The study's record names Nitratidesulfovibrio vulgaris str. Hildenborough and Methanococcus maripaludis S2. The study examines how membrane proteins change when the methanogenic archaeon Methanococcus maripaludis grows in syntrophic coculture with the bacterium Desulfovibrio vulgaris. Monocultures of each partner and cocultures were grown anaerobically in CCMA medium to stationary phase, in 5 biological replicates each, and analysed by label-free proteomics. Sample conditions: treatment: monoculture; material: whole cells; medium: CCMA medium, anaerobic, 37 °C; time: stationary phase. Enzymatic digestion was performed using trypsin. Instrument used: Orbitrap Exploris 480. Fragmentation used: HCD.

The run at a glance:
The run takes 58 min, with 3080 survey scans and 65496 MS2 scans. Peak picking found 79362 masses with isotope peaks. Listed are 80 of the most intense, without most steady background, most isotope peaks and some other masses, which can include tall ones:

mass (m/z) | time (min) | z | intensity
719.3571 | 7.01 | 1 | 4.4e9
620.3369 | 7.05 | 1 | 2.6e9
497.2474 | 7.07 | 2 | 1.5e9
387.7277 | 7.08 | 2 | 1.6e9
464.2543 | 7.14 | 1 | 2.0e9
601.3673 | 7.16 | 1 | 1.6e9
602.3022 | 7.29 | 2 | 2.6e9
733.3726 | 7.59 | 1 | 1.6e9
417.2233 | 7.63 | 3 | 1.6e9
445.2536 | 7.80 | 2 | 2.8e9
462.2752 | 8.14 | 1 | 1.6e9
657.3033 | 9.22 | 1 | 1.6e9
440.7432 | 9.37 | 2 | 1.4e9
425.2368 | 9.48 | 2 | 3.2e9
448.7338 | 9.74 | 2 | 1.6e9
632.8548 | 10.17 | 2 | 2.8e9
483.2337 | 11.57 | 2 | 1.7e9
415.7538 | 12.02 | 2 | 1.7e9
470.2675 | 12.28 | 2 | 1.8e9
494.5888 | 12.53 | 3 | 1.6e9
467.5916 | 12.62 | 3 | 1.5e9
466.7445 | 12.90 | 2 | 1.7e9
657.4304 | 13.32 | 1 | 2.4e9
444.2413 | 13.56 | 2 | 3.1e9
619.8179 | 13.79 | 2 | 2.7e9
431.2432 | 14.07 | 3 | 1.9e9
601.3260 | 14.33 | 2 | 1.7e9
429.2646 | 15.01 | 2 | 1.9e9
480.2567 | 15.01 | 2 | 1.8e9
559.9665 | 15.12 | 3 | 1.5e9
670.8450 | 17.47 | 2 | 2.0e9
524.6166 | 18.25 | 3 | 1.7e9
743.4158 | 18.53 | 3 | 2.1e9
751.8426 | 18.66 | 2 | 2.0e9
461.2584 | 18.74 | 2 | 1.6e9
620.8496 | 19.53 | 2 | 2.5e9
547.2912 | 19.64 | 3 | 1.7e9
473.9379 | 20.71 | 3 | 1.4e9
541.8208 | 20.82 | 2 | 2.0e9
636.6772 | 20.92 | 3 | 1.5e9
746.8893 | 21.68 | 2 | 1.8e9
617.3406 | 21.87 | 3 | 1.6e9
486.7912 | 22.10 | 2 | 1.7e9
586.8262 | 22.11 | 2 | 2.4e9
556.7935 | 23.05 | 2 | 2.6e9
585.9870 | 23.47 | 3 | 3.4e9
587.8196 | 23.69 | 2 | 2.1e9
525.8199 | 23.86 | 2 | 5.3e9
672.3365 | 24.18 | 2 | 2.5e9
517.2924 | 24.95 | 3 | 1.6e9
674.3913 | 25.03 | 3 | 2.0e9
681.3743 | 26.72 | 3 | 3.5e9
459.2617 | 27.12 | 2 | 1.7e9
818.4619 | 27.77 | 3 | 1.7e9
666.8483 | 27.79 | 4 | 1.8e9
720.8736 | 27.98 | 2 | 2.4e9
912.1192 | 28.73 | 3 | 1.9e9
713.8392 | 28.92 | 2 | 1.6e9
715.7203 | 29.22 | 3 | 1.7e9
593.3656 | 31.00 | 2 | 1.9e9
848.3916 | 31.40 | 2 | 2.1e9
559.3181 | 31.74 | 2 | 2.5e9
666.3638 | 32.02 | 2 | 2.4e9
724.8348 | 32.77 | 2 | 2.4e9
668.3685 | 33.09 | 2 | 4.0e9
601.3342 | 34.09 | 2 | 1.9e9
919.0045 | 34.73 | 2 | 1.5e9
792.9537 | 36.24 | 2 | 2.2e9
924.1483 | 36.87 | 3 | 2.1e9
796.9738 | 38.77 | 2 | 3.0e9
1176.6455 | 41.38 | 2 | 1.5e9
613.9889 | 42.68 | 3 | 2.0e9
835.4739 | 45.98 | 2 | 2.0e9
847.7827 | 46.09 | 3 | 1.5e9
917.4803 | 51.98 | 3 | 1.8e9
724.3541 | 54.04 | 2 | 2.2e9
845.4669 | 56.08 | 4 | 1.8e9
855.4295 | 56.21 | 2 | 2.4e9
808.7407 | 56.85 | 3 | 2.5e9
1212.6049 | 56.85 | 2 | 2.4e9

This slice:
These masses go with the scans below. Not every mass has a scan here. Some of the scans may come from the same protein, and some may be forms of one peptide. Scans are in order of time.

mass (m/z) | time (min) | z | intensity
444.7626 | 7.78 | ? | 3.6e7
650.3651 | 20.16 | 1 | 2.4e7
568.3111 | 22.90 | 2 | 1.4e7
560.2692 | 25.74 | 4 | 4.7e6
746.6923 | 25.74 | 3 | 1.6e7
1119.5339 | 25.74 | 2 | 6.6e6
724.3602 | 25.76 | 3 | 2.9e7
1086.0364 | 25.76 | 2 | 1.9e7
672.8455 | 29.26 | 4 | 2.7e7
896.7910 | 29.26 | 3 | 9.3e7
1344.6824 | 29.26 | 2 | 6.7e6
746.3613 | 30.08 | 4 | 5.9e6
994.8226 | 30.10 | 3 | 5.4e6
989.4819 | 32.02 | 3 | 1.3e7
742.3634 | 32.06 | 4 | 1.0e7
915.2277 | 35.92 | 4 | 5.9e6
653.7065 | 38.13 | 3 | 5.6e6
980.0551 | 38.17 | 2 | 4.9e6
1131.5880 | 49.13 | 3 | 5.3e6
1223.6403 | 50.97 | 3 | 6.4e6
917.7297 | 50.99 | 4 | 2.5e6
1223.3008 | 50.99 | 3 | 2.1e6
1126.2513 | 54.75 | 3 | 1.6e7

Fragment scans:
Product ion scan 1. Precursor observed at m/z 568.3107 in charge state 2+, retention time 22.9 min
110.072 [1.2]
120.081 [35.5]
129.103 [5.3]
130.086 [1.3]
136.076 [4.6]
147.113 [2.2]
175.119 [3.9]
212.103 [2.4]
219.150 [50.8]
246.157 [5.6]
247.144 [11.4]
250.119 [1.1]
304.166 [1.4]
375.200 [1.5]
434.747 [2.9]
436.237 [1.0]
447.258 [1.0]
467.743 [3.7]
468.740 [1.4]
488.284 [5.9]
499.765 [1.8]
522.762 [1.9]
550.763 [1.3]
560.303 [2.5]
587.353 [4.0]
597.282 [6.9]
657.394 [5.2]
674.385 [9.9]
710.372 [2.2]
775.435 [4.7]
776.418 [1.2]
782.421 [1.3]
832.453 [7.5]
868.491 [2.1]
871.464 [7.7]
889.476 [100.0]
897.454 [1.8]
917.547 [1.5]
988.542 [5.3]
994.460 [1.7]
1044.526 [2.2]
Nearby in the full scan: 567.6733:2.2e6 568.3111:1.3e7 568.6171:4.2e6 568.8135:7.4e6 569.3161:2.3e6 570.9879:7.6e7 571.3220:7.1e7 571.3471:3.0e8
Suggested sequence: FVGGTSVLEAR
Confidence: almost certain, 99%
Close rivals: none
Protein: acetate--CoA ligase (ADP-forming) (acd, Q6M0L7)
Explained peaks:
m/z 120.081: imm(F)
m/z 175.119: y1
m/z 219.150: a2
m/z 246.157: y2
m/z 247.144: b2
m/z 304.166: b3
m/z 375.200: y3
m/z 436.237: y9-H2O^2
m/z 488.284: y4
m/z 587.353: y5
m/z 674.385: y6
m/z 775.435: y7
m/z 832.453: y8
m/z 871.464: y9-H2O
m/z 889.476: y9
m/z 988.542: y10

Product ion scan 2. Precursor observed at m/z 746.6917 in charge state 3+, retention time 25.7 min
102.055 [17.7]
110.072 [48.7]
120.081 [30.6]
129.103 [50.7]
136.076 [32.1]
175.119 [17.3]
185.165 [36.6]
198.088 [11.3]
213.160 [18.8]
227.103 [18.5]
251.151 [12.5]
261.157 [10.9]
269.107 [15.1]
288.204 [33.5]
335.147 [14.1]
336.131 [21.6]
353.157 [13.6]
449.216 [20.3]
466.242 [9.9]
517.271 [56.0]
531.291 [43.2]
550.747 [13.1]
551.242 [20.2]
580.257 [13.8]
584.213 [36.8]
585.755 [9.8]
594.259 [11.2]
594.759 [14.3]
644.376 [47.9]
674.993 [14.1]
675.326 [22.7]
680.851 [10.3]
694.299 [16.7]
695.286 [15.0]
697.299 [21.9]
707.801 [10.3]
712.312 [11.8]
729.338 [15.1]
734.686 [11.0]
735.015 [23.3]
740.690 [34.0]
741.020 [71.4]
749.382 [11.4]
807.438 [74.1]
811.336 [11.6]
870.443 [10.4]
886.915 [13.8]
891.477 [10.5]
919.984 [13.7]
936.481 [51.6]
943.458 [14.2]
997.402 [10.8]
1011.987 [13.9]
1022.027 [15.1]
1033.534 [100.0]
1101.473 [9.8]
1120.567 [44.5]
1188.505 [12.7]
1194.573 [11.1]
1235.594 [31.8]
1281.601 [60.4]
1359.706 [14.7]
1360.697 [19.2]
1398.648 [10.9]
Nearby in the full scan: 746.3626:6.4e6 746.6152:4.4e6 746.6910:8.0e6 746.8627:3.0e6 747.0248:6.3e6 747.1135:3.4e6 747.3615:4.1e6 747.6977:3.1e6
Suggested sequence: QSHLMDKYDSPEYLNEIR
Confidence: almost certain, 99%
Close rivals: none
Protein: acetate--CoA ligase (ADP-forming) (acd, Q6M0L7)
Explained peaks:
m/z 102.055: imm(E)
m/z 110.072: imm(H)
m/z 136.076: imm(Y)
m/z 175.119: y1
m/z 198.088: b2-H2O
m/z 227.103: internal-PE
m/z 251.151: internal-HL
m/z 288.204: y2
m/z 335.147: b3-H2O
m/z 336.131: b3-NH3
m/z 353.157: b3
m/z 449.216: b4-NH3
m/z 466.242: b4
m/z 517.271: y8^2
m/z 531.291: y4
m/z 550.747: b9-H2O^2
m/z 551.242: b9-NH3^2
m/z 580.257: b5-NH3
m/z 594.259: b10-H2O^2
m/z 594.759: b10-NH3^2
m/z 644.376: y5
m/z 674.993: y16^3
m/z 675.326: y16^3 M+1
m/z 694.299: b6-H2O
m/z 695.286: b6-NH3
m/z 707.801: b12-NH3^2
m/z 712.312: b6
m/z 740.690: parent-H2O^3
m/z 741.020: parent-NH3^3
m/z 807.438: y6
m/z 886.915: y14^2
m/z 936.481: y7
m/z 943.458: y15^2
m/z 1011.987: y16^2
m/z 1033.534: y8
m/z 1101.473: b9-NH3
m/z 1120.567: y9
m/z 1188.505: b10-NH3
m/z 1235.594: y10
m/z 1398.648: y11

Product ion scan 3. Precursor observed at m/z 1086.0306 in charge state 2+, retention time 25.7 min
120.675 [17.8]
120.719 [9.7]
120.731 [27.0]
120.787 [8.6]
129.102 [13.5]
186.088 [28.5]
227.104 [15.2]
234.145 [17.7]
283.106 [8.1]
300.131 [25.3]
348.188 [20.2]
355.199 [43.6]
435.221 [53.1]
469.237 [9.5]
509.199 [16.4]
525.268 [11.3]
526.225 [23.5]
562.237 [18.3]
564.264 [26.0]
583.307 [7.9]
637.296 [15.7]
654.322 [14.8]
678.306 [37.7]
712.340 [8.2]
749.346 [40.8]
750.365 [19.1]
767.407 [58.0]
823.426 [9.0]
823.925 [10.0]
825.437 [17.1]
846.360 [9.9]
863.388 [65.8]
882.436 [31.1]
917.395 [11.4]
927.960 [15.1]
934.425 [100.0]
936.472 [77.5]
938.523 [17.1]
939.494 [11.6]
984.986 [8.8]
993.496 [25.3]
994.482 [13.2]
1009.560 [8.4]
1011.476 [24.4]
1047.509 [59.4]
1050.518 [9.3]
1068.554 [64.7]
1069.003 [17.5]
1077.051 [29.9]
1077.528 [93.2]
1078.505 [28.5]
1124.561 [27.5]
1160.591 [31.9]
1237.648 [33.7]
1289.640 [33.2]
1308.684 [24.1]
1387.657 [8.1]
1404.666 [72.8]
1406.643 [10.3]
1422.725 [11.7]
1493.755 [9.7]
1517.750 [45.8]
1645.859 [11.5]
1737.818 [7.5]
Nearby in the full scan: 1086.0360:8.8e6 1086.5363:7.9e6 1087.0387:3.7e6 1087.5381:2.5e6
Suggested sequence: ANNPEKIDELLANANESNSK
Confidence: almost certain, 99%
Close rivals: none
Protein: acetate--CoA ligase (ADP-forming) (acd, Q6M0L7)
Explained peaks:
m/z 129.102: y1-H2O
m/z 186.088: b2
m/z 227.104: internal-PE
m/z 234.145: y2
m/z 283.106: b3-NH3
m/z 300.131: b3
m/z 348.188: y3
m/z 355.199: internal-PEK
m/z 435.221: y4
m/z 509.199: b5-NH3
m/z 526.225: b5
m/z 564.264: y5
m/z 583.307: internal-PEKID
m/z 637.296: b6-NH3
m/z 654.322: b6
m/z 678.306: y6
m/z 749.346: y7
m/z 767.407: b7
m/z 823.426: y15^2
m/z 823.925: y15^2 M+1
m/z 846.360: y8-NH3
m/z 863.388: y8
m/z 882.436: b8
m/z 917.395: y9-NH3
m/z 927.960: y17-NH3^2
m/z 934.425: y9
m/z 936.472: y17^2
m/z 984.986: y18-NH3^2
m/z 993.496: y18^2
m/z 1011.476: b9
m/z 1047.509: y10
m/z 1050.518: y19^2
m/z 1077.528: parent-NH3^2
m/z 1124.561: b10
m/z 1160.591: y11
m/z 1237.648: b11
m/z 1289.640: y12
m/z 1308.684: b12
m/z 1404.666: y13
m/z 1422.725: b13
m/z 1493.755: b14
m/z 1517.750: y14

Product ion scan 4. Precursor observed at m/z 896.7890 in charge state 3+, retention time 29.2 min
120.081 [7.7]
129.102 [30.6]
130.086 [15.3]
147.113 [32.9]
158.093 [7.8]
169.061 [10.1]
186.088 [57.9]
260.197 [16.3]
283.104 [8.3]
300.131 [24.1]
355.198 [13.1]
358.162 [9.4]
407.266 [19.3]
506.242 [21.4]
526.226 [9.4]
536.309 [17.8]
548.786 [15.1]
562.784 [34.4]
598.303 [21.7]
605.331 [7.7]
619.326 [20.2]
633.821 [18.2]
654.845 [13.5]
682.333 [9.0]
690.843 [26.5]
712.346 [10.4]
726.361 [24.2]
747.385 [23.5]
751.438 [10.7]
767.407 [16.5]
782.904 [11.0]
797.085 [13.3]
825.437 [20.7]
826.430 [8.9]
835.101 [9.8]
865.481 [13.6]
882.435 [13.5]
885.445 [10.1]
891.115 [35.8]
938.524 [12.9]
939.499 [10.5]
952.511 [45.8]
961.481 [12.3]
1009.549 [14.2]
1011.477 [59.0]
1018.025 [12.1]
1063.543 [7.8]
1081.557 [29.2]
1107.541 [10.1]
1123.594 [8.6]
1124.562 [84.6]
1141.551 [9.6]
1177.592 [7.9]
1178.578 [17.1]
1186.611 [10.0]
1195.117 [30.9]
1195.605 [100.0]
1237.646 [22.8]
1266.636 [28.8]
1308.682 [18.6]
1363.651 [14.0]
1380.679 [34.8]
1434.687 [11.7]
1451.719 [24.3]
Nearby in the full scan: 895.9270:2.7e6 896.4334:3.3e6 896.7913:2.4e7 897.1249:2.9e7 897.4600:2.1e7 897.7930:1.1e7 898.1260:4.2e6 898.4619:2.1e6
Compared with scan 3, this peptide measures about 517.30 Da heavier. Shared peaks include scan 3's b3, b5, b7, b8, b9, b10, b11 and b12. Moved by the same mass: that scan's y2 to 751.438 (y6 here), y3 to 865.481 (y7 here), y4 to 952.511 (y8 here), y5 to 1081.557 (y9 here), y6 to 1195.605 (y10 here).
Suggested sequence: ANNPEKIDELLANANESNSKEFLK
Confidence: almost certain, 99%
Close rivals: none
Protein: acetate--CoA ligase (ADP-forming) (acd, Q6M0L7)
Explained peaks:
m/z 120.081: imm(F)
m/z 129.102: y1-H2O
m/z 130.086: y1-NH3
m/z 147.113: y1
m/z 158.093: a2
m/z 169.061: b2-NH3
m/z 186.088: b2
m/z 260.197: y2
m/z 283.104: b3-NH3
m/z 300.131: b3
m/z 355.198: internal-PEK
m/z 358.162: internal-IDE
m/z 407.266: y3
m/z 506.242: b9^2
m/z 526.226: b5
m/z 536.309: y4
m/z 562.784: b10^2
m/z 598.303: y10^2
m/z 619.326: b11^2
m/z 633.821: y11^2
m/z 654.845: b12^2
m/z 682.333: y12-NH3^2
m/z 690.843: y12^2
m/z 726.361: y13^2
m/z 747.385: b14^2
m/z 751.438: y6
m/z 767.407: b7
m/z 782.904: y14^2
m/z 797.085: y21^3
m/z 835.101: y22^3
m/z 865.481: y7
m/z 882.435: b8
m/z 891.115: parent-NH3^3
m/z 952.511: y8
m/z 961.481: y17^2
m/z 1011.477: b9
m/z 1018.025: y18^2
m/z 1063.543: y9-H2O
m/z 1081.557: y9
m/z 1107.541: b10-NH3
m/z 1124.562: b10
m/z 1141.551: b21^2
m/z 1177.592: y10-H2O
m/z 1178.578: y10-NH3
m/z 1186.611: y21-NH3^2
m/z 1195.117: y21^2
m/z 1195.605: y10
m/z 1237.646: b11
m/z 1266.636: y11
m/z 1308.682: b12
m/z 1363.651: y12-NH3
m/z 1380.679: y12
m/z 1434.687: y13-NH3
m/z 1451.719: y13

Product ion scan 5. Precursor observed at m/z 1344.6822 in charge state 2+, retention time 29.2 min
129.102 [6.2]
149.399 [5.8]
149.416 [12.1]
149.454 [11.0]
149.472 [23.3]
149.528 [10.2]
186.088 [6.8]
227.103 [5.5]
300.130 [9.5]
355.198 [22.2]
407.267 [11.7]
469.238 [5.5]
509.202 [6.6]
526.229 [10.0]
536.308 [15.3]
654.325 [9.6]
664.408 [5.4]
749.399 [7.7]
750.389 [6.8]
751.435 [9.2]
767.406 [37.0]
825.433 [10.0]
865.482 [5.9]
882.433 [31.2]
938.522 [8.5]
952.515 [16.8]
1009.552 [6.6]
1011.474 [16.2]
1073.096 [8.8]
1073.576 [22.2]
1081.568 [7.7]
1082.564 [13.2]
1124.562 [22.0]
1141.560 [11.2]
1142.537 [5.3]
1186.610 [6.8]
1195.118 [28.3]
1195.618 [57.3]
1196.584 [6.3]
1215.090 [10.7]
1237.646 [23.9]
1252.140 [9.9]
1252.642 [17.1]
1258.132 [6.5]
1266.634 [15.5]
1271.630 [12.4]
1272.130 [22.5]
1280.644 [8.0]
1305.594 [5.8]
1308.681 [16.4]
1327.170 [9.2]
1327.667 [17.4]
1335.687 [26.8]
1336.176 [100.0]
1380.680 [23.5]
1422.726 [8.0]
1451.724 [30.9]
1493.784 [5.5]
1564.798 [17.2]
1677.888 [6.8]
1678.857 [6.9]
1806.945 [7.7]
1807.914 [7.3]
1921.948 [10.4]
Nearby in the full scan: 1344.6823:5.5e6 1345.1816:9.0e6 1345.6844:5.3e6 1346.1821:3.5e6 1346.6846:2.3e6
The same neutral mass as scan 4, at another charge and at about the same time. Shared peaks include scan 4's y6, y7, y8, y9, y11, y12, y13 and y21^2.
Suggested sequence: ANNPEKIDELLANANESNSKEFLK
Confidence: almost certain, 99%
Close rivals: none
Protein: acetate--CoA ligase (ADP-forming) (acd, Q6M0L7)
Explained peaks:
m/z 129.102: y1-H2O
m/z 186.088: b2
m/z 227.103: internal-PE
m/z 300.130: b3
m/z 355.198: internal-PEK
m/z 407.267: y3
m/z 509.202: b5-NH3
m/z 526.229: b5
m/z 536.308: y4
m/z 654.325: b6
m/z 664.408: y5
m/z 749.399: b7-H2O
m/z 750.389: b7-NH3
m/z 751.435: y6
m/z 767.406: b7
m/z 865.482: y7
m/z 882.433: b8
m/z 952.515: y8
m/z 1011.474: b9
m/z 1081.568: y9
m/z 1124.562: b10
m/z 1141.560: b21^2
m/z 1186.610: y21-NH3^2
m/z 1195.118: y21^2
m/z 1195.618: y21^2 M+1
m/z 1215.090: b22^2
m/z 1237.646: b11
m/z 1252.140: y22^2
m/z 1252.642: y22^2 M+1
m/z 1266.634: y11
m/z 1271.630: b23^2
m/z 1272.130: b23^2 M+1
m/z 1308.681: b12
m/z 1335.687: parent-H2O^2
m/z 1336.176: parent-NH3^2
m/z 1380.680: y12
m/z 1422.726: b13
m/z 1451.724: y13
m/z 1493.784: b14
m/z 1564.798: y14
m/z 1677.888: y15
m/z 1806.945: y16
m/z 1921.948: y17

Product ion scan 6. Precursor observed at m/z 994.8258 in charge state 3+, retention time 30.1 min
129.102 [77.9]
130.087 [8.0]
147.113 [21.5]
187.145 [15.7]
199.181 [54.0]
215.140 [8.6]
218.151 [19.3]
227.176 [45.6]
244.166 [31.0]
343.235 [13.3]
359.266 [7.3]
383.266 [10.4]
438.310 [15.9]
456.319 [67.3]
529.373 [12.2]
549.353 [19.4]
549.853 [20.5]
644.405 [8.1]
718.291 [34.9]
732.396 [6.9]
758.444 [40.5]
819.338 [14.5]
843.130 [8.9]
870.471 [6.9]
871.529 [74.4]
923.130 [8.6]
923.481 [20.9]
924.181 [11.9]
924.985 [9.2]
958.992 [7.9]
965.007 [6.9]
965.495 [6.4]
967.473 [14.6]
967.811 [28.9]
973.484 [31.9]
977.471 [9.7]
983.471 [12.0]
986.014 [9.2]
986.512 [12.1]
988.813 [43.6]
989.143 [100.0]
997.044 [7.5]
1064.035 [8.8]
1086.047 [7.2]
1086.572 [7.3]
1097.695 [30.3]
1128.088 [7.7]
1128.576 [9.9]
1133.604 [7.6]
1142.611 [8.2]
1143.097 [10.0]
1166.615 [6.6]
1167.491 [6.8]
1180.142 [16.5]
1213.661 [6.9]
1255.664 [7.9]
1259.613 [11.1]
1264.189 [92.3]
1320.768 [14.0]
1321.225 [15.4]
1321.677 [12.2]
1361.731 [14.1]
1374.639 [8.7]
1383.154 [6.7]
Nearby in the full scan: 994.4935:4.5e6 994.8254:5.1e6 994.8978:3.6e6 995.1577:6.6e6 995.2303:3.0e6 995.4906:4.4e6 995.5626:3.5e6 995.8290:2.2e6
Suggested sequence: QSHLM[+15.9949]DKYDSPEYLNEIRSEIAEAK
Confidence: about even, 60%
Close rivals: none
Protein: acetate--CoA ligase (ADP-forming) (acd, Q6M0L7), if the peptide is right
Explained peaks:
m/z 129.102: y1-H2O
m/z 130.087: y1-NH3
m/z 147.113: y1
m/z 218.151: y2
m/z 924.985: y16^2
m/z 973.484: y17-H2O^2
m/z 988.813: parent-H2O^3
m/z 989.143: parent-NH3^3
m/z 1064.035: y18^2
m/z 1128.088: y19^2
m/z 1128.576: y10-NH3
m/z 1374.639: b23-NH3^2
m/z 1383.154: b23^2

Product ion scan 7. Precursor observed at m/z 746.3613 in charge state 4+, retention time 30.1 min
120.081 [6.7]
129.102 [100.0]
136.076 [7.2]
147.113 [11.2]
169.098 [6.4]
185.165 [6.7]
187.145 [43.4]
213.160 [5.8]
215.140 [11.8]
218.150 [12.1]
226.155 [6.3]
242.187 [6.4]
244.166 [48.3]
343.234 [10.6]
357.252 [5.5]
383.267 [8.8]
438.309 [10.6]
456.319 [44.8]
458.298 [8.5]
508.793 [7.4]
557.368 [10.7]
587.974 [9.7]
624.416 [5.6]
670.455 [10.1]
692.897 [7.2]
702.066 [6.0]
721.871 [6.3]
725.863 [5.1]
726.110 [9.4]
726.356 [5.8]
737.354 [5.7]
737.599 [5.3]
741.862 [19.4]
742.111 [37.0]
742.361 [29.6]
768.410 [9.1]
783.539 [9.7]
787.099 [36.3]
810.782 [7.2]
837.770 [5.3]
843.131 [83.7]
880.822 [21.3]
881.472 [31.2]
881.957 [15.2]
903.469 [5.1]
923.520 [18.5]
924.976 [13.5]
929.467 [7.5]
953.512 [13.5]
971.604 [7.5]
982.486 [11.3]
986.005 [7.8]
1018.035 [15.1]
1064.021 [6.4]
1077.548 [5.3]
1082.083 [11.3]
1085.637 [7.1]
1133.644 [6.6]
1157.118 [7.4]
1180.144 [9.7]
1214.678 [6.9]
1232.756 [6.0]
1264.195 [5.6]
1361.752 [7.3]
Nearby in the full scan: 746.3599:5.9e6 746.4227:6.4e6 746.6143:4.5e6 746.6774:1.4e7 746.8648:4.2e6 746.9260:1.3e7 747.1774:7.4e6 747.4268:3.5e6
Suggested sequence: QSHLM[+15.9949]DKYDSPEYLNEIRSEIAEAK
Confidence: highly likely, 90%
Close rivals: none
Protein: acetate--CoA ligase (ADP-forming) (acd, Q6M0L7)
Explained peaks:
m/z 129.102: y1-H2O
m/z 136.076: imm(Y)
m/z 147.113: y1
m/z 218.150: y2
m/z 508.793: y9^2
m/z 587.974: y15^3
m/z 741.862: parent-H2O^4
m/z 742.111: parent-NH3^4
m/z 742.361: parent-NH3^4 M+1
m/z 768.410: y13^2
m/z 924.976: y16^2
m/z 982.486: y17^2
m/z 1064.021: y18^2
Probable co-eluting peptide: TIKLPAPVKEGNSSAKFENGMLIVTLPK/4 at m/z 746.43, with b2 215.140, y2 244.166, b3 343.234, y3 357.252, b4 456.319, y4 458.298, y5 557.368, y6 670.455, y7 783.539, y9 971.604, y10 1085.637, y11 1214.678, y12 1361.752

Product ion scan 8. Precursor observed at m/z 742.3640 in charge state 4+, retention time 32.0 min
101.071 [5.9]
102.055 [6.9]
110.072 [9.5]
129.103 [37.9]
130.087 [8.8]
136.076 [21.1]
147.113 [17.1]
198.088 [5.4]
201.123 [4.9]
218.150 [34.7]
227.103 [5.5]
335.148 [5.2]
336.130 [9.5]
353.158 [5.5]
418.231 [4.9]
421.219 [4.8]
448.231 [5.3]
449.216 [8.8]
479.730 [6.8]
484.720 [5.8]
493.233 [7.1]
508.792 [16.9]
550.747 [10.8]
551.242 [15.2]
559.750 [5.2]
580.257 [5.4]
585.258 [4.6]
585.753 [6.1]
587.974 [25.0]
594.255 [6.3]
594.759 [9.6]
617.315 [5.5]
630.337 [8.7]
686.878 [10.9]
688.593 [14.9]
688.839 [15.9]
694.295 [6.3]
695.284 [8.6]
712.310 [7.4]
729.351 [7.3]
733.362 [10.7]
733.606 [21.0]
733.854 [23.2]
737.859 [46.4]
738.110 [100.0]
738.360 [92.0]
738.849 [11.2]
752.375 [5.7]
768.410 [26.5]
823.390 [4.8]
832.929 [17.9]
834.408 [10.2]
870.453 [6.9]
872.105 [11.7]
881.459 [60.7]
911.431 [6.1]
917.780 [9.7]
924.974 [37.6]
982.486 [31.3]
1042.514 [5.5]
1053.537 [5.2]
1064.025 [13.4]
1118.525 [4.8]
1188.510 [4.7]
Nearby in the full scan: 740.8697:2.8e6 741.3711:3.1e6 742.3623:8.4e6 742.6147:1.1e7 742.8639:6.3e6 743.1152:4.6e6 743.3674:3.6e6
Against scan 7, the neutral mass is about 15.99 Da lighter. Recurring here: that scan's y1, y2, y9^2, y13^2, y15^3, y16^2, y17^2 and y18^2.
Suggested sequence: QSHLMDKYDSPEYLNEIRSEIAEAK
Confidence: almost certain, 99%
Close rivals: none
Protein: acetate--CoA ligase (ADP-forming) (acd, Q6M0L7)
Explained peaks:
m/z 101.071: a1
m/z 102.055: imm(E)
m/z 110.072: imm(H)
m/z 129.103: y1-H2O
m/z 130.087: y1-NH3
m/z 136.076: imm(Y)
m/z 147.113: y1
m/z 198.088: b2-H2O
m/z 201.123: y2-NH3
m/z 218.150: y2
m/z 227.103: internal-PE
m/z 335.148: b3-H2O
m/z 336.130: b3-NH3
m/z 353.158: b3
m/z 418.231: y4
m/z 448.231: b4-H2O
m/z 449.216: b4-NH3
m/z 493.233: b8-H2O^2
m/z 508.792: y9^2
m/z 550.747: b9-H2O^2
m/z 551.242: b9-NH3^2
m/z 559.750: b9^2
m/z 580.257: b5-NH3
m/z 587.974: y15^3
m/z 594.759: b10-NH3^2
m/z 630.337: y11^2
m/z 686.878: y12^2
m/z 688.593: y23^4
m/z 688.839: y23^4 M+1
m/z 694.295: b6-H2O
m/z 695.284: b6-NH3
m/z 712.310: b6
m/z 737.859: parent-H2O^4
m/z 738.110: parent-NH3^4
m/z 738.360: parent-NH3^4 M+1
m/z 752.375: y19^3
m/z 768.410: y13^2
m/z 832.929: y14^2
m/z 834.408: y21^3
m/z 872.105: y22^3
m/z 881.459: y15^2
m/z 917.780: y23^3
m/z 924.974: y16^2
m/z 982.486: y17^2
m/z 1064.025: y18^2
m/z 1188.510: b10-NH3

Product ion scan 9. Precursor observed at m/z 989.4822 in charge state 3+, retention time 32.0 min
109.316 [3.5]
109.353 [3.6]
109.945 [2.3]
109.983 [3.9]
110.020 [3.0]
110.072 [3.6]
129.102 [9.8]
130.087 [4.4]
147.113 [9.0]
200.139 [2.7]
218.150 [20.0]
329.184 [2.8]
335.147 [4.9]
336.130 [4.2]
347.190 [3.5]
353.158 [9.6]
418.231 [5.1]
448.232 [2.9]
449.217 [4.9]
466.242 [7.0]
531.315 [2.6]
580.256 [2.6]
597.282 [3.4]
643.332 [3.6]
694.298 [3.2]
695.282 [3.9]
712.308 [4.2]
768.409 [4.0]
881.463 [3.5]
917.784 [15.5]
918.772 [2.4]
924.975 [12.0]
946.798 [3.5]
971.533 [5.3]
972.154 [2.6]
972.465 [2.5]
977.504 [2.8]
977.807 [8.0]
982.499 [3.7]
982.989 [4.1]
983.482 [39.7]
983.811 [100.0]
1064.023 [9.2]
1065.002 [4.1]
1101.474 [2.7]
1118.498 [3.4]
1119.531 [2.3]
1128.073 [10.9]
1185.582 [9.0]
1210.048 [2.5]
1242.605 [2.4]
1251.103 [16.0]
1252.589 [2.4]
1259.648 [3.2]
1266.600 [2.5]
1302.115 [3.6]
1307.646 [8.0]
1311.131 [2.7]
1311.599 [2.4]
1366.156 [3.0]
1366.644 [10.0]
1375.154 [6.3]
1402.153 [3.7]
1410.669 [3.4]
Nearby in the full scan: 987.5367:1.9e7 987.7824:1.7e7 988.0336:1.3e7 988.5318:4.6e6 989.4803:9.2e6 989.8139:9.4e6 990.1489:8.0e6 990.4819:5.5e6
The same neutral mass as scan 8, at another charge and at about the same time. The peaks in common include that scan's y1, y2, y4, y13^2, y15^2, y16^2, y18^2 and y23^3.
Suggested sequence: QSHLMDKYDSPEYLNEIRSEIAEAK
Confidence: almost certain, 99%
Close rivals: none
Protein: acetate--CoA ligase (ADP-forming) (acd, Q6M0L7)
Explained peaks:
m/z 110.072: imm(H)
m/z 129.102: y1-H2O
m/z 130.087: y1-NH3
m/z 147.113: y1
m/z 200.139: y2-H2O
m/z 218.150: y2
m/z 329.184: y3-H2O
m/z 335.147: b3-H2O
m/z 336.130: b3-NH3
m/z 347.190: y3
m/z 353.158: b3
m/z 418.231: y4
m/z 448.232: b4-H2O
m/z 449.217: b4-NH3
m/z 466.242: b4
m/z 531.315: y5
m/z 580.256: b5-NH3
m/z 597.282: b5
m/z 643.332: y6-NH3
m/z 694.298: b6-H2O
m/z 695.282: b6-NH3
m/z 712.308: b6
m/z 768.409: y13^2
m/z 881.463: y15^2
m/z 917.784: y23^3
m/z 924.975: y16^2
m/z 946.798: y24^3
m/z 983.482: parent-H2O^3
m/z 983.811: parent-NH3^3
m/z 1064.023: y18^2
m/z 1101.474: b9-NH3
m/z 1118.498: b9
m/z 1128.073: y19^2
m/z 1185.582: y20^2
m/z 1210.048: b20-NH3^2
m/z 1251.103: y21^2
m/z 1266.600: b21-NH3^2
m/z 1302.115: b22-NH3^2
m/z 1307.646: y22^2
m/z 1366.156: b23-H2O^2
m/z 1366.644: b23-NH3^2
m/z 1375.154: b23^2
m/z 1402.153: b24-NH3^2
m/z 1410.669: b24^2

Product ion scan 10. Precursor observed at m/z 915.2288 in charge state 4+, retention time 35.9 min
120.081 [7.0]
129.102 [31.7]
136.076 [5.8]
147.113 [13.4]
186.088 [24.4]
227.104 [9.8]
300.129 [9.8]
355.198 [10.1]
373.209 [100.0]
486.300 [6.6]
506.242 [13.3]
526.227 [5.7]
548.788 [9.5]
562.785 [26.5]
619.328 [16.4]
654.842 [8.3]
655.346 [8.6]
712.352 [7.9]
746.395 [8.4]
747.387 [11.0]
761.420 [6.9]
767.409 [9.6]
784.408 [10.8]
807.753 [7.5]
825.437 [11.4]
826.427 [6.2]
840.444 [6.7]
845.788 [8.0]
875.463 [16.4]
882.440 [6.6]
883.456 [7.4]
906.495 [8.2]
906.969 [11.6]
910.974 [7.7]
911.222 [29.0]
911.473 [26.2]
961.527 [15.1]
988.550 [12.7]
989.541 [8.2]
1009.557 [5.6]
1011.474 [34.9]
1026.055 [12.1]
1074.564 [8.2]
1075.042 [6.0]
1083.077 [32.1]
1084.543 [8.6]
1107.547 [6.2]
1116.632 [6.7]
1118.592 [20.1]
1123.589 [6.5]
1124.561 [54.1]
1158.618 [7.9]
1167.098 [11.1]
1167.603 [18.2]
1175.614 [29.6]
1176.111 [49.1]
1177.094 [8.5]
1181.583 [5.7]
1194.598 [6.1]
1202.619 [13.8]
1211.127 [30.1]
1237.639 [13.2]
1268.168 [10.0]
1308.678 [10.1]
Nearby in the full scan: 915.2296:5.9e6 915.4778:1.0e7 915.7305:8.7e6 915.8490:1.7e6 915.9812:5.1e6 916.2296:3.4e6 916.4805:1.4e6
Relative to scan 5, this peptide measures about 969.54 Da heavier. Recurring here: that scan's b3, b5, b7, b8, b9, b10, b11 and b12.
Suggested sequence: ANNPEKIDELLANANESNSKEFLKLNGFAIPEK
Confidence: almost certain, 99%
Close rivals: none
Protein: acetate--CoA ligase (ADP-forming) (acd, Q6M0L7)
Explained peaks:
m/z 120.081: imm(F)
m/z 129.102: y1-H2O
m/z 147.113: y1
m/z 186.088: b2
m/z 227.104: internal-PE
m/z 300.129: b3
m/z 355.198: y3-H2O
m/z 373.209: y3
m/z 486.300: y4
m/z 506.242: b9^2
m/z 526.227: b5
m/z 562.785: b10^2
m/z 619.328: b11^2
m/z 654.842: b12^2
m/z 655.346: b12^2 M+1
m/z 712.352: internal-PEKIDE
m/z 747.387: b14^2
m/z 761.420: y7
m/z 767.409: b7
m/z 807.753: y22^3
m/z 840.444: y30^4
m/z 875.463: y8
m/z 882.440: b8
m/z 910.974: parent-NH3^4
m/z 911.222: parent-NH3^4 M+1
m/z 911.473: parent-NH3^4 M+2
m/z 961.527: y17^2
m/z 988.550: y9
m/z 1011.474: b9
m/z 1026.055: y18^2
m/z 1074.564: y19-NH3^2
m/z 1083.077: y19^2
m/z 1107.547: b10-NH3
m/z 1116.632: y10
m/z 1118.592: y20^2
m/z 1124.561: b10
m/z 1167.098: y21-NH3^2
m/z 1167.603: y21-NH3^2 M+1
m/z 1175.614: y21^2
m/z 1176.111: y21^2 M+1
m/z 1202.619: y22-NH3^2
m/z 1211.127: y22^2
m/z 1237.639: b11
m/z 1308.678: b12

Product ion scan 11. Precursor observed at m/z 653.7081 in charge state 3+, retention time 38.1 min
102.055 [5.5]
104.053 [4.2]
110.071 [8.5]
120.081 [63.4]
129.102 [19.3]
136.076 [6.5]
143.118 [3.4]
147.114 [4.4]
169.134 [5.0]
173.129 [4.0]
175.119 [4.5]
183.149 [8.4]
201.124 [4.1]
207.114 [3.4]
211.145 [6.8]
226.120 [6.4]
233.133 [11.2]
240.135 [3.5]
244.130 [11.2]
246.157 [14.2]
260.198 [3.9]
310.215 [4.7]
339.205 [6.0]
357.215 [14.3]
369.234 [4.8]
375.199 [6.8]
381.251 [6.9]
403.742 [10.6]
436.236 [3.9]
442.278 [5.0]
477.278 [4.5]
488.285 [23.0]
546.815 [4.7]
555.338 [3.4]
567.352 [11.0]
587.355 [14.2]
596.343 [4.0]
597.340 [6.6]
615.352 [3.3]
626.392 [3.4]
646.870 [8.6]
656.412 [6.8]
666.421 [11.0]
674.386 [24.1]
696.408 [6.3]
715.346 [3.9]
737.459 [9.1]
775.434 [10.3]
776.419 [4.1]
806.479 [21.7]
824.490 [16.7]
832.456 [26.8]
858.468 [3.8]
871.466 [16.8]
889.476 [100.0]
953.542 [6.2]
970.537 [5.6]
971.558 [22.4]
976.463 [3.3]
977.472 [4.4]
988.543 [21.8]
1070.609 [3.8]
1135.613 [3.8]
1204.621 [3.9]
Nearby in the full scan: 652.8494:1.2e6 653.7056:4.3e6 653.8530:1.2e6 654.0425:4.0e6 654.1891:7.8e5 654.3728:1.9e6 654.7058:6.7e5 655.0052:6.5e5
Relative to scan 1, the neutral mass is about 823.50 Da heavier. The peaks in common include that scan's y3, y4, y5, y6, y7, y8, y9 and y10.
Suggested sequence: DKIPIVASFVGGTSVLEAR
Confidence: almost certain, 99%
Close rivals: none
Protein: acetate--CoA ligase (ADP-forming) (acd, Q6M0L7)
Explained peaks:
m/z 102.055: imm(E)
m/z 120.081: imm(F)
m/z 175.119: y1
m/z 183.149: internal-IP-CO
m/z 211.145: internal-IP
m/z 226.120: b2-H2O
m/z 244.130: b2
m/z 246.157: y2
m/z 310.215: internal-PIV
m/z 339.205: b3-H2O
m/z 357.215: b3
m/z 369.234: b7^2
m/z 375.199: y3
m/z 381.251: internal-PIVA
m/z 403.742: b8-H2O^2
m/z 436.236: y9-H2O^2
m/z 477.278: b9-H2O^2
m/z 488.285: y4
m/z 567.352: b5
m/z 587.355: y5
m/z 615.352: internal-PIVASF
m/z 666.421: b6
m/z 674.386: y6
m/z 737.459: b7
m/z 775.434: y7
m/z 806.479: b8-H2O
m/z 824.490: b8
m/z 832.456: y8
m/z 871.466: y9-H2O
m/z 889.476: y9
m/z 953.542: b9-H2O
m/z 970.537: y10-H2O
m/z 971.558: b9
m/z 988.543: y10
m/z 1135.613: y11

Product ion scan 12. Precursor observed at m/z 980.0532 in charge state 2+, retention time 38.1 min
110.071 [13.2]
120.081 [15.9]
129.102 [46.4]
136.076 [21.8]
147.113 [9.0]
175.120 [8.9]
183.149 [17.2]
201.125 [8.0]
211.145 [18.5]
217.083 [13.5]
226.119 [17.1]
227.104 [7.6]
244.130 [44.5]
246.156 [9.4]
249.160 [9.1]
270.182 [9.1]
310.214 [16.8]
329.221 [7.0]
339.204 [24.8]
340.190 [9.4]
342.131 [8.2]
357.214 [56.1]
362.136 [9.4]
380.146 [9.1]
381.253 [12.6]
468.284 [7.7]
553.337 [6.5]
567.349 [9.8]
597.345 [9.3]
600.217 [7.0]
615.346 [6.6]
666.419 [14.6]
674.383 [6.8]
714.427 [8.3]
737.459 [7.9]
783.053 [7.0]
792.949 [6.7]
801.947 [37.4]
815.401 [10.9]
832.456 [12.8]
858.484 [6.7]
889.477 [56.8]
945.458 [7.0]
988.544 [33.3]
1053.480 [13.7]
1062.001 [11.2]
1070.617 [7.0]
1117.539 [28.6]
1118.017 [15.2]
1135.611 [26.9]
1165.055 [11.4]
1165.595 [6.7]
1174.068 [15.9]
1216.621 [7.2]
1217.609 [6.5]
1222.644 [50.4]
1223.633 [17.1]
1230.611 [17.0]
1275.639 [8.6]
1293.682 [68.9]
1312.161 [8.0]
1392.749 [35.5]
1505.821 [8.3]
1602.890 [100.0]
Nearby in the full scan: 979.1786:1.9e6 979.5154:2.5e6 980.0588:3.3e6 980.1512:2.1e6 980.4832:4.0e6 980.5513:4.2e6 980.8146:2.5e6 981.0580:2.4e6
The same neutral mass as scan 11, at another charge and at about the same time. Shared peaks include that scan's b7, y1, y2, y6, y8, y9, y10 and y11.
Suggested sequence: DKIPIVASFVGGTSVLEAR
Confidence: almost certain, 99%
Close rivals: none
Protein: acetate--CoA ligase (ADP-forming) (acd, Q6M0L7)
Explained peaks:
m/z 120.081: imm(F)
m/z 175.120: y1
m/z 183.149: internal-IP-CO
m/z 211.145: internal-IP
m/z 226.119: b2-H2O
m/z 227.104: b2-NH3
m/z 244.130: b2
m/z 246.156: y2
m/z 310.214: internal-PIV
m/z 329.221: a3
m/z 339.204: b3-H2O
m/z 340.190: b3-NH3
m/z 357.214: b3
m/z 381.253: internal-PIVA
m/z 468.284: internal-PIVAS
m/z 567.349: b5
m/z 666.419: b6
m/z 674.383: y6
m/z 737.459: b7
m/z 792.949: b16^2
m/z 801.947: y16^2
m/z 832.456: y8
m/z 858.484: y17^2
m/z 889.477: y9
m/z 988.544: y10
m/z 1070.617: b10
m/z 1135.611: y11
m/z 1222.644: y12
m/z 1293.682: y13
m/z 1392.749: y14
m/z 1505.821: y15
m/z 1602.890: y16

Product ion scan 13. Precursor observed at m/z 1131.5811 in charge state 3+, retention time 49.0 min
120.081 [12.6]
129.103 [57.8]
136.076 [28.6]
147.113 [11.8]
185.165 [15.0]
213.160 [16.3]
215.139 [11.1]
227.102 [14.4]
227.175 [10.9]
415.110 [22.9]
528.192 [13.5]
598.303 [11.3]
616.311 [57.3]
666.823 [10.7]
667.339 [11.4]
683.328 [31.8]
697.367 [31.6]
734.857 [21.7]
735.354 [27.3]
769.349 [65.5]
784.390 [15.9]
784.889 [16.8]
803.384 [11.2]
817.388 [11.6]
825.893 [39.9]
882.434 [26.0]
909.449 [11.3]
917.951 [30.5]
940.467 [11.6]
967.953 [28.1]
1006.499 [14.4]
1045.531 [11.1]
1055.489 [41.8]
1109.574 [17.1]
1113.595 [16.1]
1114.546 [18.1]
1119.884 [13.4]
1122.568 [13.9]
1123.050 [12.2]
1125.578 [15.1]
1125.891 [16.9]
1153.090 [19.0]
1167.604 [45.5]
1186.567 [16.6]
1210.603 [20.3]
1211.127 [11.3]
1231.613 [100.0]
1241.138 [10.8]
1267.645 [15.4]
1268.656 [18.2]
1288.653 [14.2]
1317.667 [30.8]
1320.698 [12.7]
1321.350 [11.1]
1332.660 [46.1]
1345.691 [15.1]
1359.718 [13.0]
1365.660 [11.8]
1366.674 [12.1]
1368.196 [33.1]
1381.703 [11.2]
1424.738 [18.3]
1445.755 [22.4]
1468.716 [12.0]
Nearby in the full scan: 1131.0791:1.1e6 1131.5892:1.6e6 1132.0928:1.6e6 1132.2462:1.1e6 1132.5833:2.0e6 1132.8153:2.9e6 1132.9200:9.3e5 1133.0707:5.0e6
Suggested sequence: HAFELVENDPNVDGLLAILTPQGM[+15.9949]TDALGVAR
Confidence: highly likely, 90%
Close rivals: none
Protein: acetate--CoA ligase (ADP-forming) (acd, Q6M0L7)
Explained peaks:
m/z 120.081: imm(F)
m/z 185.165: internal-LV-CO
m/z 213.160: internal-LV
m/z 215.139: internal-LT
m/z 227.175: internal-LL
m/z 598.303: b5
m/z 616.311: y12^2
m/z 666.823: y13^2
m/z 683.328: b12^2
m/z 697.367: b6
m/z 769.349: b14^2
m/z 817.388: b15-NH3^2
m/z 825.893: b15^2
m/z 882.434: b16^2
m/z 909.449: b17-NH3^2
m/z 917.951: b17^2
m/z 940.467: b8
m/z 1006.499: y10
m/z 1055.489: b9
m/z 1125.578: parent-H2O^3
m/z 1125.891: parent-NH3^3
m/z 1231.613: y12
m/z 1268.656: y13-CH4SO
m/z 1332.660: y13
m/z 1365.660: b12
m/z 1366.674: b12 M+1
m/z 1445.755: y14

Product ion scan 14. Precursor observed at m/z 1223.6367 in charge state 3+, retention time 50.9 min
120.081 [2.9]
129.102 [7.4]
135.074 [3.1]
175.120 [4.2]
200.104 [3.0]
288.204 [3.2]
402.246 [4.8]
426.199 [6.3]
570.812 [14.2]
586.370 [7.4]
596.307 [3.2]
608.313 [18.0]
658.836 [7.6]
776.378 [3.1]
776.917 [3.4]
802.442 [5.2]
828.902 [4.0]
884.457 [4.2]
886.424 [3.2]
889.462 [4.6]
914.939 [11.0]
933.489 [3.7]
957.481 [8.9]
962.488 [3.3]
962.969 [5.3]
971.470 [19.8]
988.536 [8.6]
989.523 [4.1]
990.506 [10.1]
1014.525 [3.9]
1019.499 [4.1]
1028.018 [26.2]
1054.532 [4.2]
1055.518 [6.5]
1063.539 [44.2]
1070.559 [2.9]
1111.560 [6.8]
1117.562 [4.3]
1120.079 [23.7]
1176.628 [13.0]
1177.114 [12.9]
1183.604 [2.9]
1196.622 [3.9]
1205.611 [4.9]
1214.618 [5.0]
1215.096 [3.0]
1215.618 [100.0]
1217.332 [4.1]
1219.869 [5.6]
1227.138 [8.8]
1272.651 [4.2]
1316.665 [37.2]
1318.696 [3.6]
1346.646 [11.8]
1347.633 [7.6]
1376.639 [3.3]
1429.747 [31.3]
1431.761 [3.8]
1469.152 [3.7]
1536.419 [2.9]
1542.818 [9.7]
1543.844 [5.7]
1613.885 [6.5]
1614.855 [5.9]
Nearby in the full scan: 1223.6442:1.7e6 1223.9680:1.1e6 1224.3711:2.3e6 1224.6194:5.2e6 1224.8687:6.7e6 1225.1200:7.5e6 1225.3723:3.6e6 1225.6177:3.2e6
Suggested sequence: YKHAFELVENDPNVDGLLAILTPQGMTDALGVAR at M+1
Confidence: almost certain, 99%
Close rivals: none
Protein: acetate--CoA ligase (ADP-forming) (acd, Q6M0L7)
Explained peaks:
m/z 120.081: imm(F)
m/z 175.120: y1
m/z 402.246: y4
m/z 426.199: internal-DPNV
m/z 586.370: y6
m/z 596.307: internal-PNVDGL
m/z 608.313: y12^2
m/z 658.836: y13^2
m/z 776.378: b6
m/z 802.442: y8
m/z 828.902: b14^2
m/z 886.424: b15^2
m/z 889.462: b7
m/z 914.939: b16^2
m/z 933.489: y9
m/z 962.969: b17-NH3^2
m/z 971.470: b17^2
m/z 988.536: b8
m/z 990.506: y10
m/z 1019.499: b18-NH3^2
m/z 1028.018: b18^2
m/z 1054.532: b19-H2O^2
m/z 1063.539: b19^2
m/z 1111.560: b20-NH3^2
m/z 1117.562: b9
m/z 1120.079: b20^2
m/z 1176.628: b21^2
m/z 1215.618: y12
m/z 1227.138: b22^2
m/z 1316.665: y13
m/z 1346.646: b11
m/z 1429.747: y14
m/z 1542.818: y15
m/z 1613.885: y16

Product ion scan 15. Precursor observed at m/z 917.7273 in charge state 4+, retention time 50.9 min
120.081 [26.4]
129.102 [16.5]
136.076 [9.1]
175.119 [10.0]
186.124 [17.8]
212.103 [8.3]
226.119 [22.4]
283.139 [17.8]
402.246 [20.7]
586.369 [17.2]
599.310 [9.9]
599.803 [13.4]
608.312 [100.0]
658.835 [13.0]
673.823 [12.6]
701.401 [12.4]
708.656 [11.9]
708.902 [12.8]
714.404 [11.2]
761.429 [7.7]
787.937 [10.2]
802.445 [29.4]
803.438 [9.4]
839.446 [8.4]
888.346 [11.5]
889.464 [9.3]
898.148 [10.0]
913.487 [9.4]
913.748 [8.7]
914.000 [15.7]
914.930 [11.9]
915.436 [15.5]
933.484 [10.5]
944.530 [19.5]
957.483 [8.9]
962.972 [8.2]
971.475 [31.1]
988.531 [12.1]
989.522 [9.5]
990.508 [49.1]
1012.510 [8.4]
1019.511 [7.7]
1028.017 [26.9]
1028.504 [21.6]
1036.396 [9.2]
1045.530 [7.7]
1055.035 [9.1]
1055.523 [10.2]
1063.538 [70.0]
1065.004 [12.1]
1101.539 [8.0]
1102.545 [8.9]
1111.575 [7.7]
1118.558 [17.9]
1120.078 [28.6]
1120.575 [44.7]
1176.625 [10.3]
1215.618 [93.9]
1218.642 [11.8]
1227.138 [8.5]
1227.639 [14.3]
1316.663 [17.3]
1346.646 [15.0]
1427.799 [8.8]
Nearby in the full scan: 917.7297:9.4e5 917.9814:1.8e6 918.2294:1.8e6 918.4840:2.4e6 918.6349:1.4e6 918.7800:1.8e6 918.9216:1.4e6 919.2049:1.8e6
Suggested sequence: YKHAFELVENDPNVDGLLAILTPQGMTDALGVAR
Confidence: almost certain, 99%
Close rivals: none
Protein: acetate--CoA ligase (ADP-forming) (acd, Q6M0L7)
Explained peaks:
m/z 120.081: imm(F)
m/z 136.076: imm(Y)
m/z 175.119: y1
m/z 212.103: internal-PN
m/z 226.119: internal-PQ
m/z 283.139: internal-PQG
m/z 402.246: y4
m/z 586.369: y6
m/z 599.310: y12-H2O^2
m/z 599.803: y12-NH3^2
m/z 608.312: y12^2
m/z 658.835: y13^2
m/z 673.823: b11^2
m/z 701.401: y7
m/z 802.445: y8
m/z 889.464: b7
m/z 914.930: b16^2
m/z 915.436: b16^2 M+1
m/z 933.484: y9
m/z 962.972: b17-NH3^2
m/z 971.475: b17^2
m/z 988.531: b8
m/z 990.508: y10
m/z 1019.511: b18-NH3^2
m/z 1028.017: b18^2
m/z 1055.035: b19-NH3^2
m/z 1063.538: b19^2
m/z 1101.539: y11-NH3
m/z 1102.545: y11-NH3 M+1
m/z 1111.575: b20-NH3^2
m/z 1118.558: y11
m/z 1120.078: b20^2
m/z 1120.575: b20^2 M+1
m/z 1176.625: b21^2
m/z 1215.618: y12
m/z 1218.642: b22-NH3^2
m/z 1227.138: b22^2
m/z 1227.639: b22^2 M+1
m/z 1316.663: y13
m/z 1346.646: b11

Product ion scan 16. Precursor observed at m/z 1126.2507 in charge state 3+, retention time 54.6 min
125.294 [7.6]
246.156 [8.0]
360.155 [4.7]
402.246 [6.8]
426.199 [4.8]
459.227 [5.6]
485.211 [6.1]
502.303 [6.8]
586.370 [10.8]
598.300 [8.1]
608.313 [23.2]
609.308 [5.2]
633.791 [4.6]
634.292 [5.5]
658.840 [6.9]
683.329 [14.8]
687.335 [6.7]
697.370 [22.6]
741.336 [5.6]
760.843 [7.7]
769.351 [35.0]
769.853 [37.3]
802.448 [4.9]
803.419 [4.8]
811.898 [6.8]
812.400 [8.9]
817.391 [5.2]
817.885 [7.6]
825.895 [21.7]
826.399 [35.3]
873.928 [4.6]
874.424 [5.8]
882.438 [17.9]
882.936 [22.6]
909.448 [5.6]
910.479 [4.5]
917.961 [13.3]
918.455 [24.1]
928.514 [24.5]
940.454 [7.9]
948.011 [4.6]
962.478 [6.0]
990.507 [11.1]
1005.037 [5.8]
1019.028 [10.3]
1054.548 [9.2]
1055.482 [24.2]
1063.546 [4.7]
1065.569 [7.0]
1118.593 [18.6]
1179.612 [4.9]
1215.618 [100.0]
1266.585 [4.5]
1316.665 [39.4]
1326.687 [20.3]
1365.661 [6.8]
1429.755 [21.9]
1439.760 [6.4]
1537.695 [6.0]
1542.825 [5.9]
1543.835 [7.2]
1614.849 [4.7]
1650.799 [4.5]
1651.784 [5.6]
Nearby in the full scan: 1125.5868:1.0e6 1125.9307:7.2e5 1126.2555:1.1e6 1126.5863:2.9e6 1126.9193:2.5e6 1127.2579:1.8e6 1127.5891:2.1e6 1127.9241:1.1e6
Compared with scan 13, this peptide measures about 15.99 Da lighter. Recurring here: scan 13's b8, b9, b12, b12^2, b14^2, b15^2, b16^2 and b17^2. Shifted by that mass, divided by the ion's charge: scan 13's y10 to 990.507, y12 to 1215.618, y12^2 to 608.313, y13 to 1316.665, y13^2 to 658.840.
Suggested sequence: HAFELVENDPNVDGLLAILTPQGMTDALGVAR
Confidence: almost certain, 99%
Close rivals: none
Protein: acetate--CoA ligase (ADP-forming) (acd, Q6M0L7)
Explained peaks:
m/z 246.156: y2
m/z 402.246: y4
m/z 426.199: internal-DPNV
m/z 485.211: b4
m/z 586.370: y6
m/z 598.300: b5
m/z 608.313: y12^2
m/z 633.791: b11^2
m/z 634.292: b11^2 M+1
m/z 658.840: y13^2
m/z 683.329: b12^2
m/z 697.370: b6
m/z 760.843: b14-NH3^2
m/z 769.351: b14^2
m/z 769.853: b14^2 M+1
m/z 802.448: y8
m/z 817.391: b15-NH3^2
m/z 817.885: b15-NH3^2 M+1
m/z 825.895: b15^2
m/z 826.399: b15^2 M+1
m/z 873.928: b16-NH3^2
m/z 874.424: b16-NH3^2 M+1
m/z 882.438: b16^2
m/z 882.936: b16^2 M+1
m/z 909.448: b17-NH3^2
m/z 917.961: b17^2
m/z 918.455: b17^2 M+1
m/z 940.454: b8
m/z 990.507: y10
m/z 1055.482: b9
m/z 1215.618: y12
m/z 1266.585: b11
m/z 1316.665: y13
m/z 1365.661: b12
m/z 1429.755: y14
m/z 1537.695: b14
m/z 1542.825: y15
m/z 1543.835: y15 M+1
m/z 1650.799: b15

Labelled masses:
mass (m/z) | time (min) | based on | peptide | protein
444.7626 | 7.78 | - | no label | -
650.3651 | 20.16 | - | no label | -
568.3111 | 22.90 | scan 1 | FVGGTSVLEAR | acd
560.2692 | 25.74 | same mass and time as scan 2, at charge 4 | QSHLMDKYDSPEYLNEIR | acd
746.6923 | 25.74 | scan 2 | QSHLMDKYDSPEYLNEIR | acd
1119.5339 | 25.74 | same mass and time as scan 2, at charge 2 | QSHLMDKYDSPEYLNEIR | acd
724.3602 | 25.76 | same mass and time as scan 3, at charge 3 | ANNPEKIDELLANANESNSK | acd
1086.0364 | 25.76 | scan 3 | ANNPEKIDELLANANESNSK | acd
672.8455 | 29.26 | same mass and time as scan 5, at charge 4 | ANNPEKIDELLANANESNSKEFLK | acd
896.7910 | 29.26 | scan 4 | ANNPEKIDELLANANESNSKEFLK | acd
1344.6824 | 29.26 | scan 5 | ANNPEKIDELLANANESNSKEFLK | acd
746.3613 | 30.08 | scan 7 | QSHLM[+15.9949]DKYDSPEYLNEIRSEIAEAK | acd
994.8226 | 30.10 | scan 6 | QSHLM[+15.9949]DKYDSPEYLNEIRSEIAEAK (uncertain) | acd, if the peptide is right
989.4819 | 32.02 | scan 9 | QSHLMDKYDSPEYLNEIRSEIAEAK | acd
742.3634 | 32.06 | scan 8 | QSHLMDKYDSPEYLNEIRSEIAEAK | acd
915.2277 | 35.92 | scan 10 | ANNPEKIDELLANANESNSKEFLKLNGFAIPEK | acd
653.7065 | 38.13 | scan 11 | DKIPIVASFVGGTSVLEAR | acd
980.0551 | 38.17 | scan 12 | DKIPIVASFVGGTSVLEAR | acd
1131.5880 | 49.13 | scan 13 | HAFELVENDPNVDGLLAILTPQGM[+15.9949]TDALGVAR | acd
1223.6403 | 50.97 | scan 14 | YKHAFELVENDPNVDGLLAILTPQGMTDALGVAR at M+1 | acd
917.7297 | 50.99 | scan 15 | YKHAFELVENDPNVDGLLAILTPQGMTDALGVAR | acd
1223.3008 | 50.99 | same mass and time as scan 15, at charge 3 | YKHAFELVENDPNVDGLLAILTPQGMTDALGVAR | acd
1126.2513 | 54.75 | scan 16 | HAFELVENDPNVDGLLAILTPQGMTDALGVAR | acd

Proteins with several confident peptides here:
- Scans 1, 2, 3, 4, 5, 7, 8, 9, 10, 11, 12, 13, 14, 15 and 16: 9 peptides of acetate--CoA ligase (ADP-forming) (acd, Q6M0L7). These scans cover residues 359-392, 406-424 and 451-508 of its 702 residues. Scan 6 may belong here too.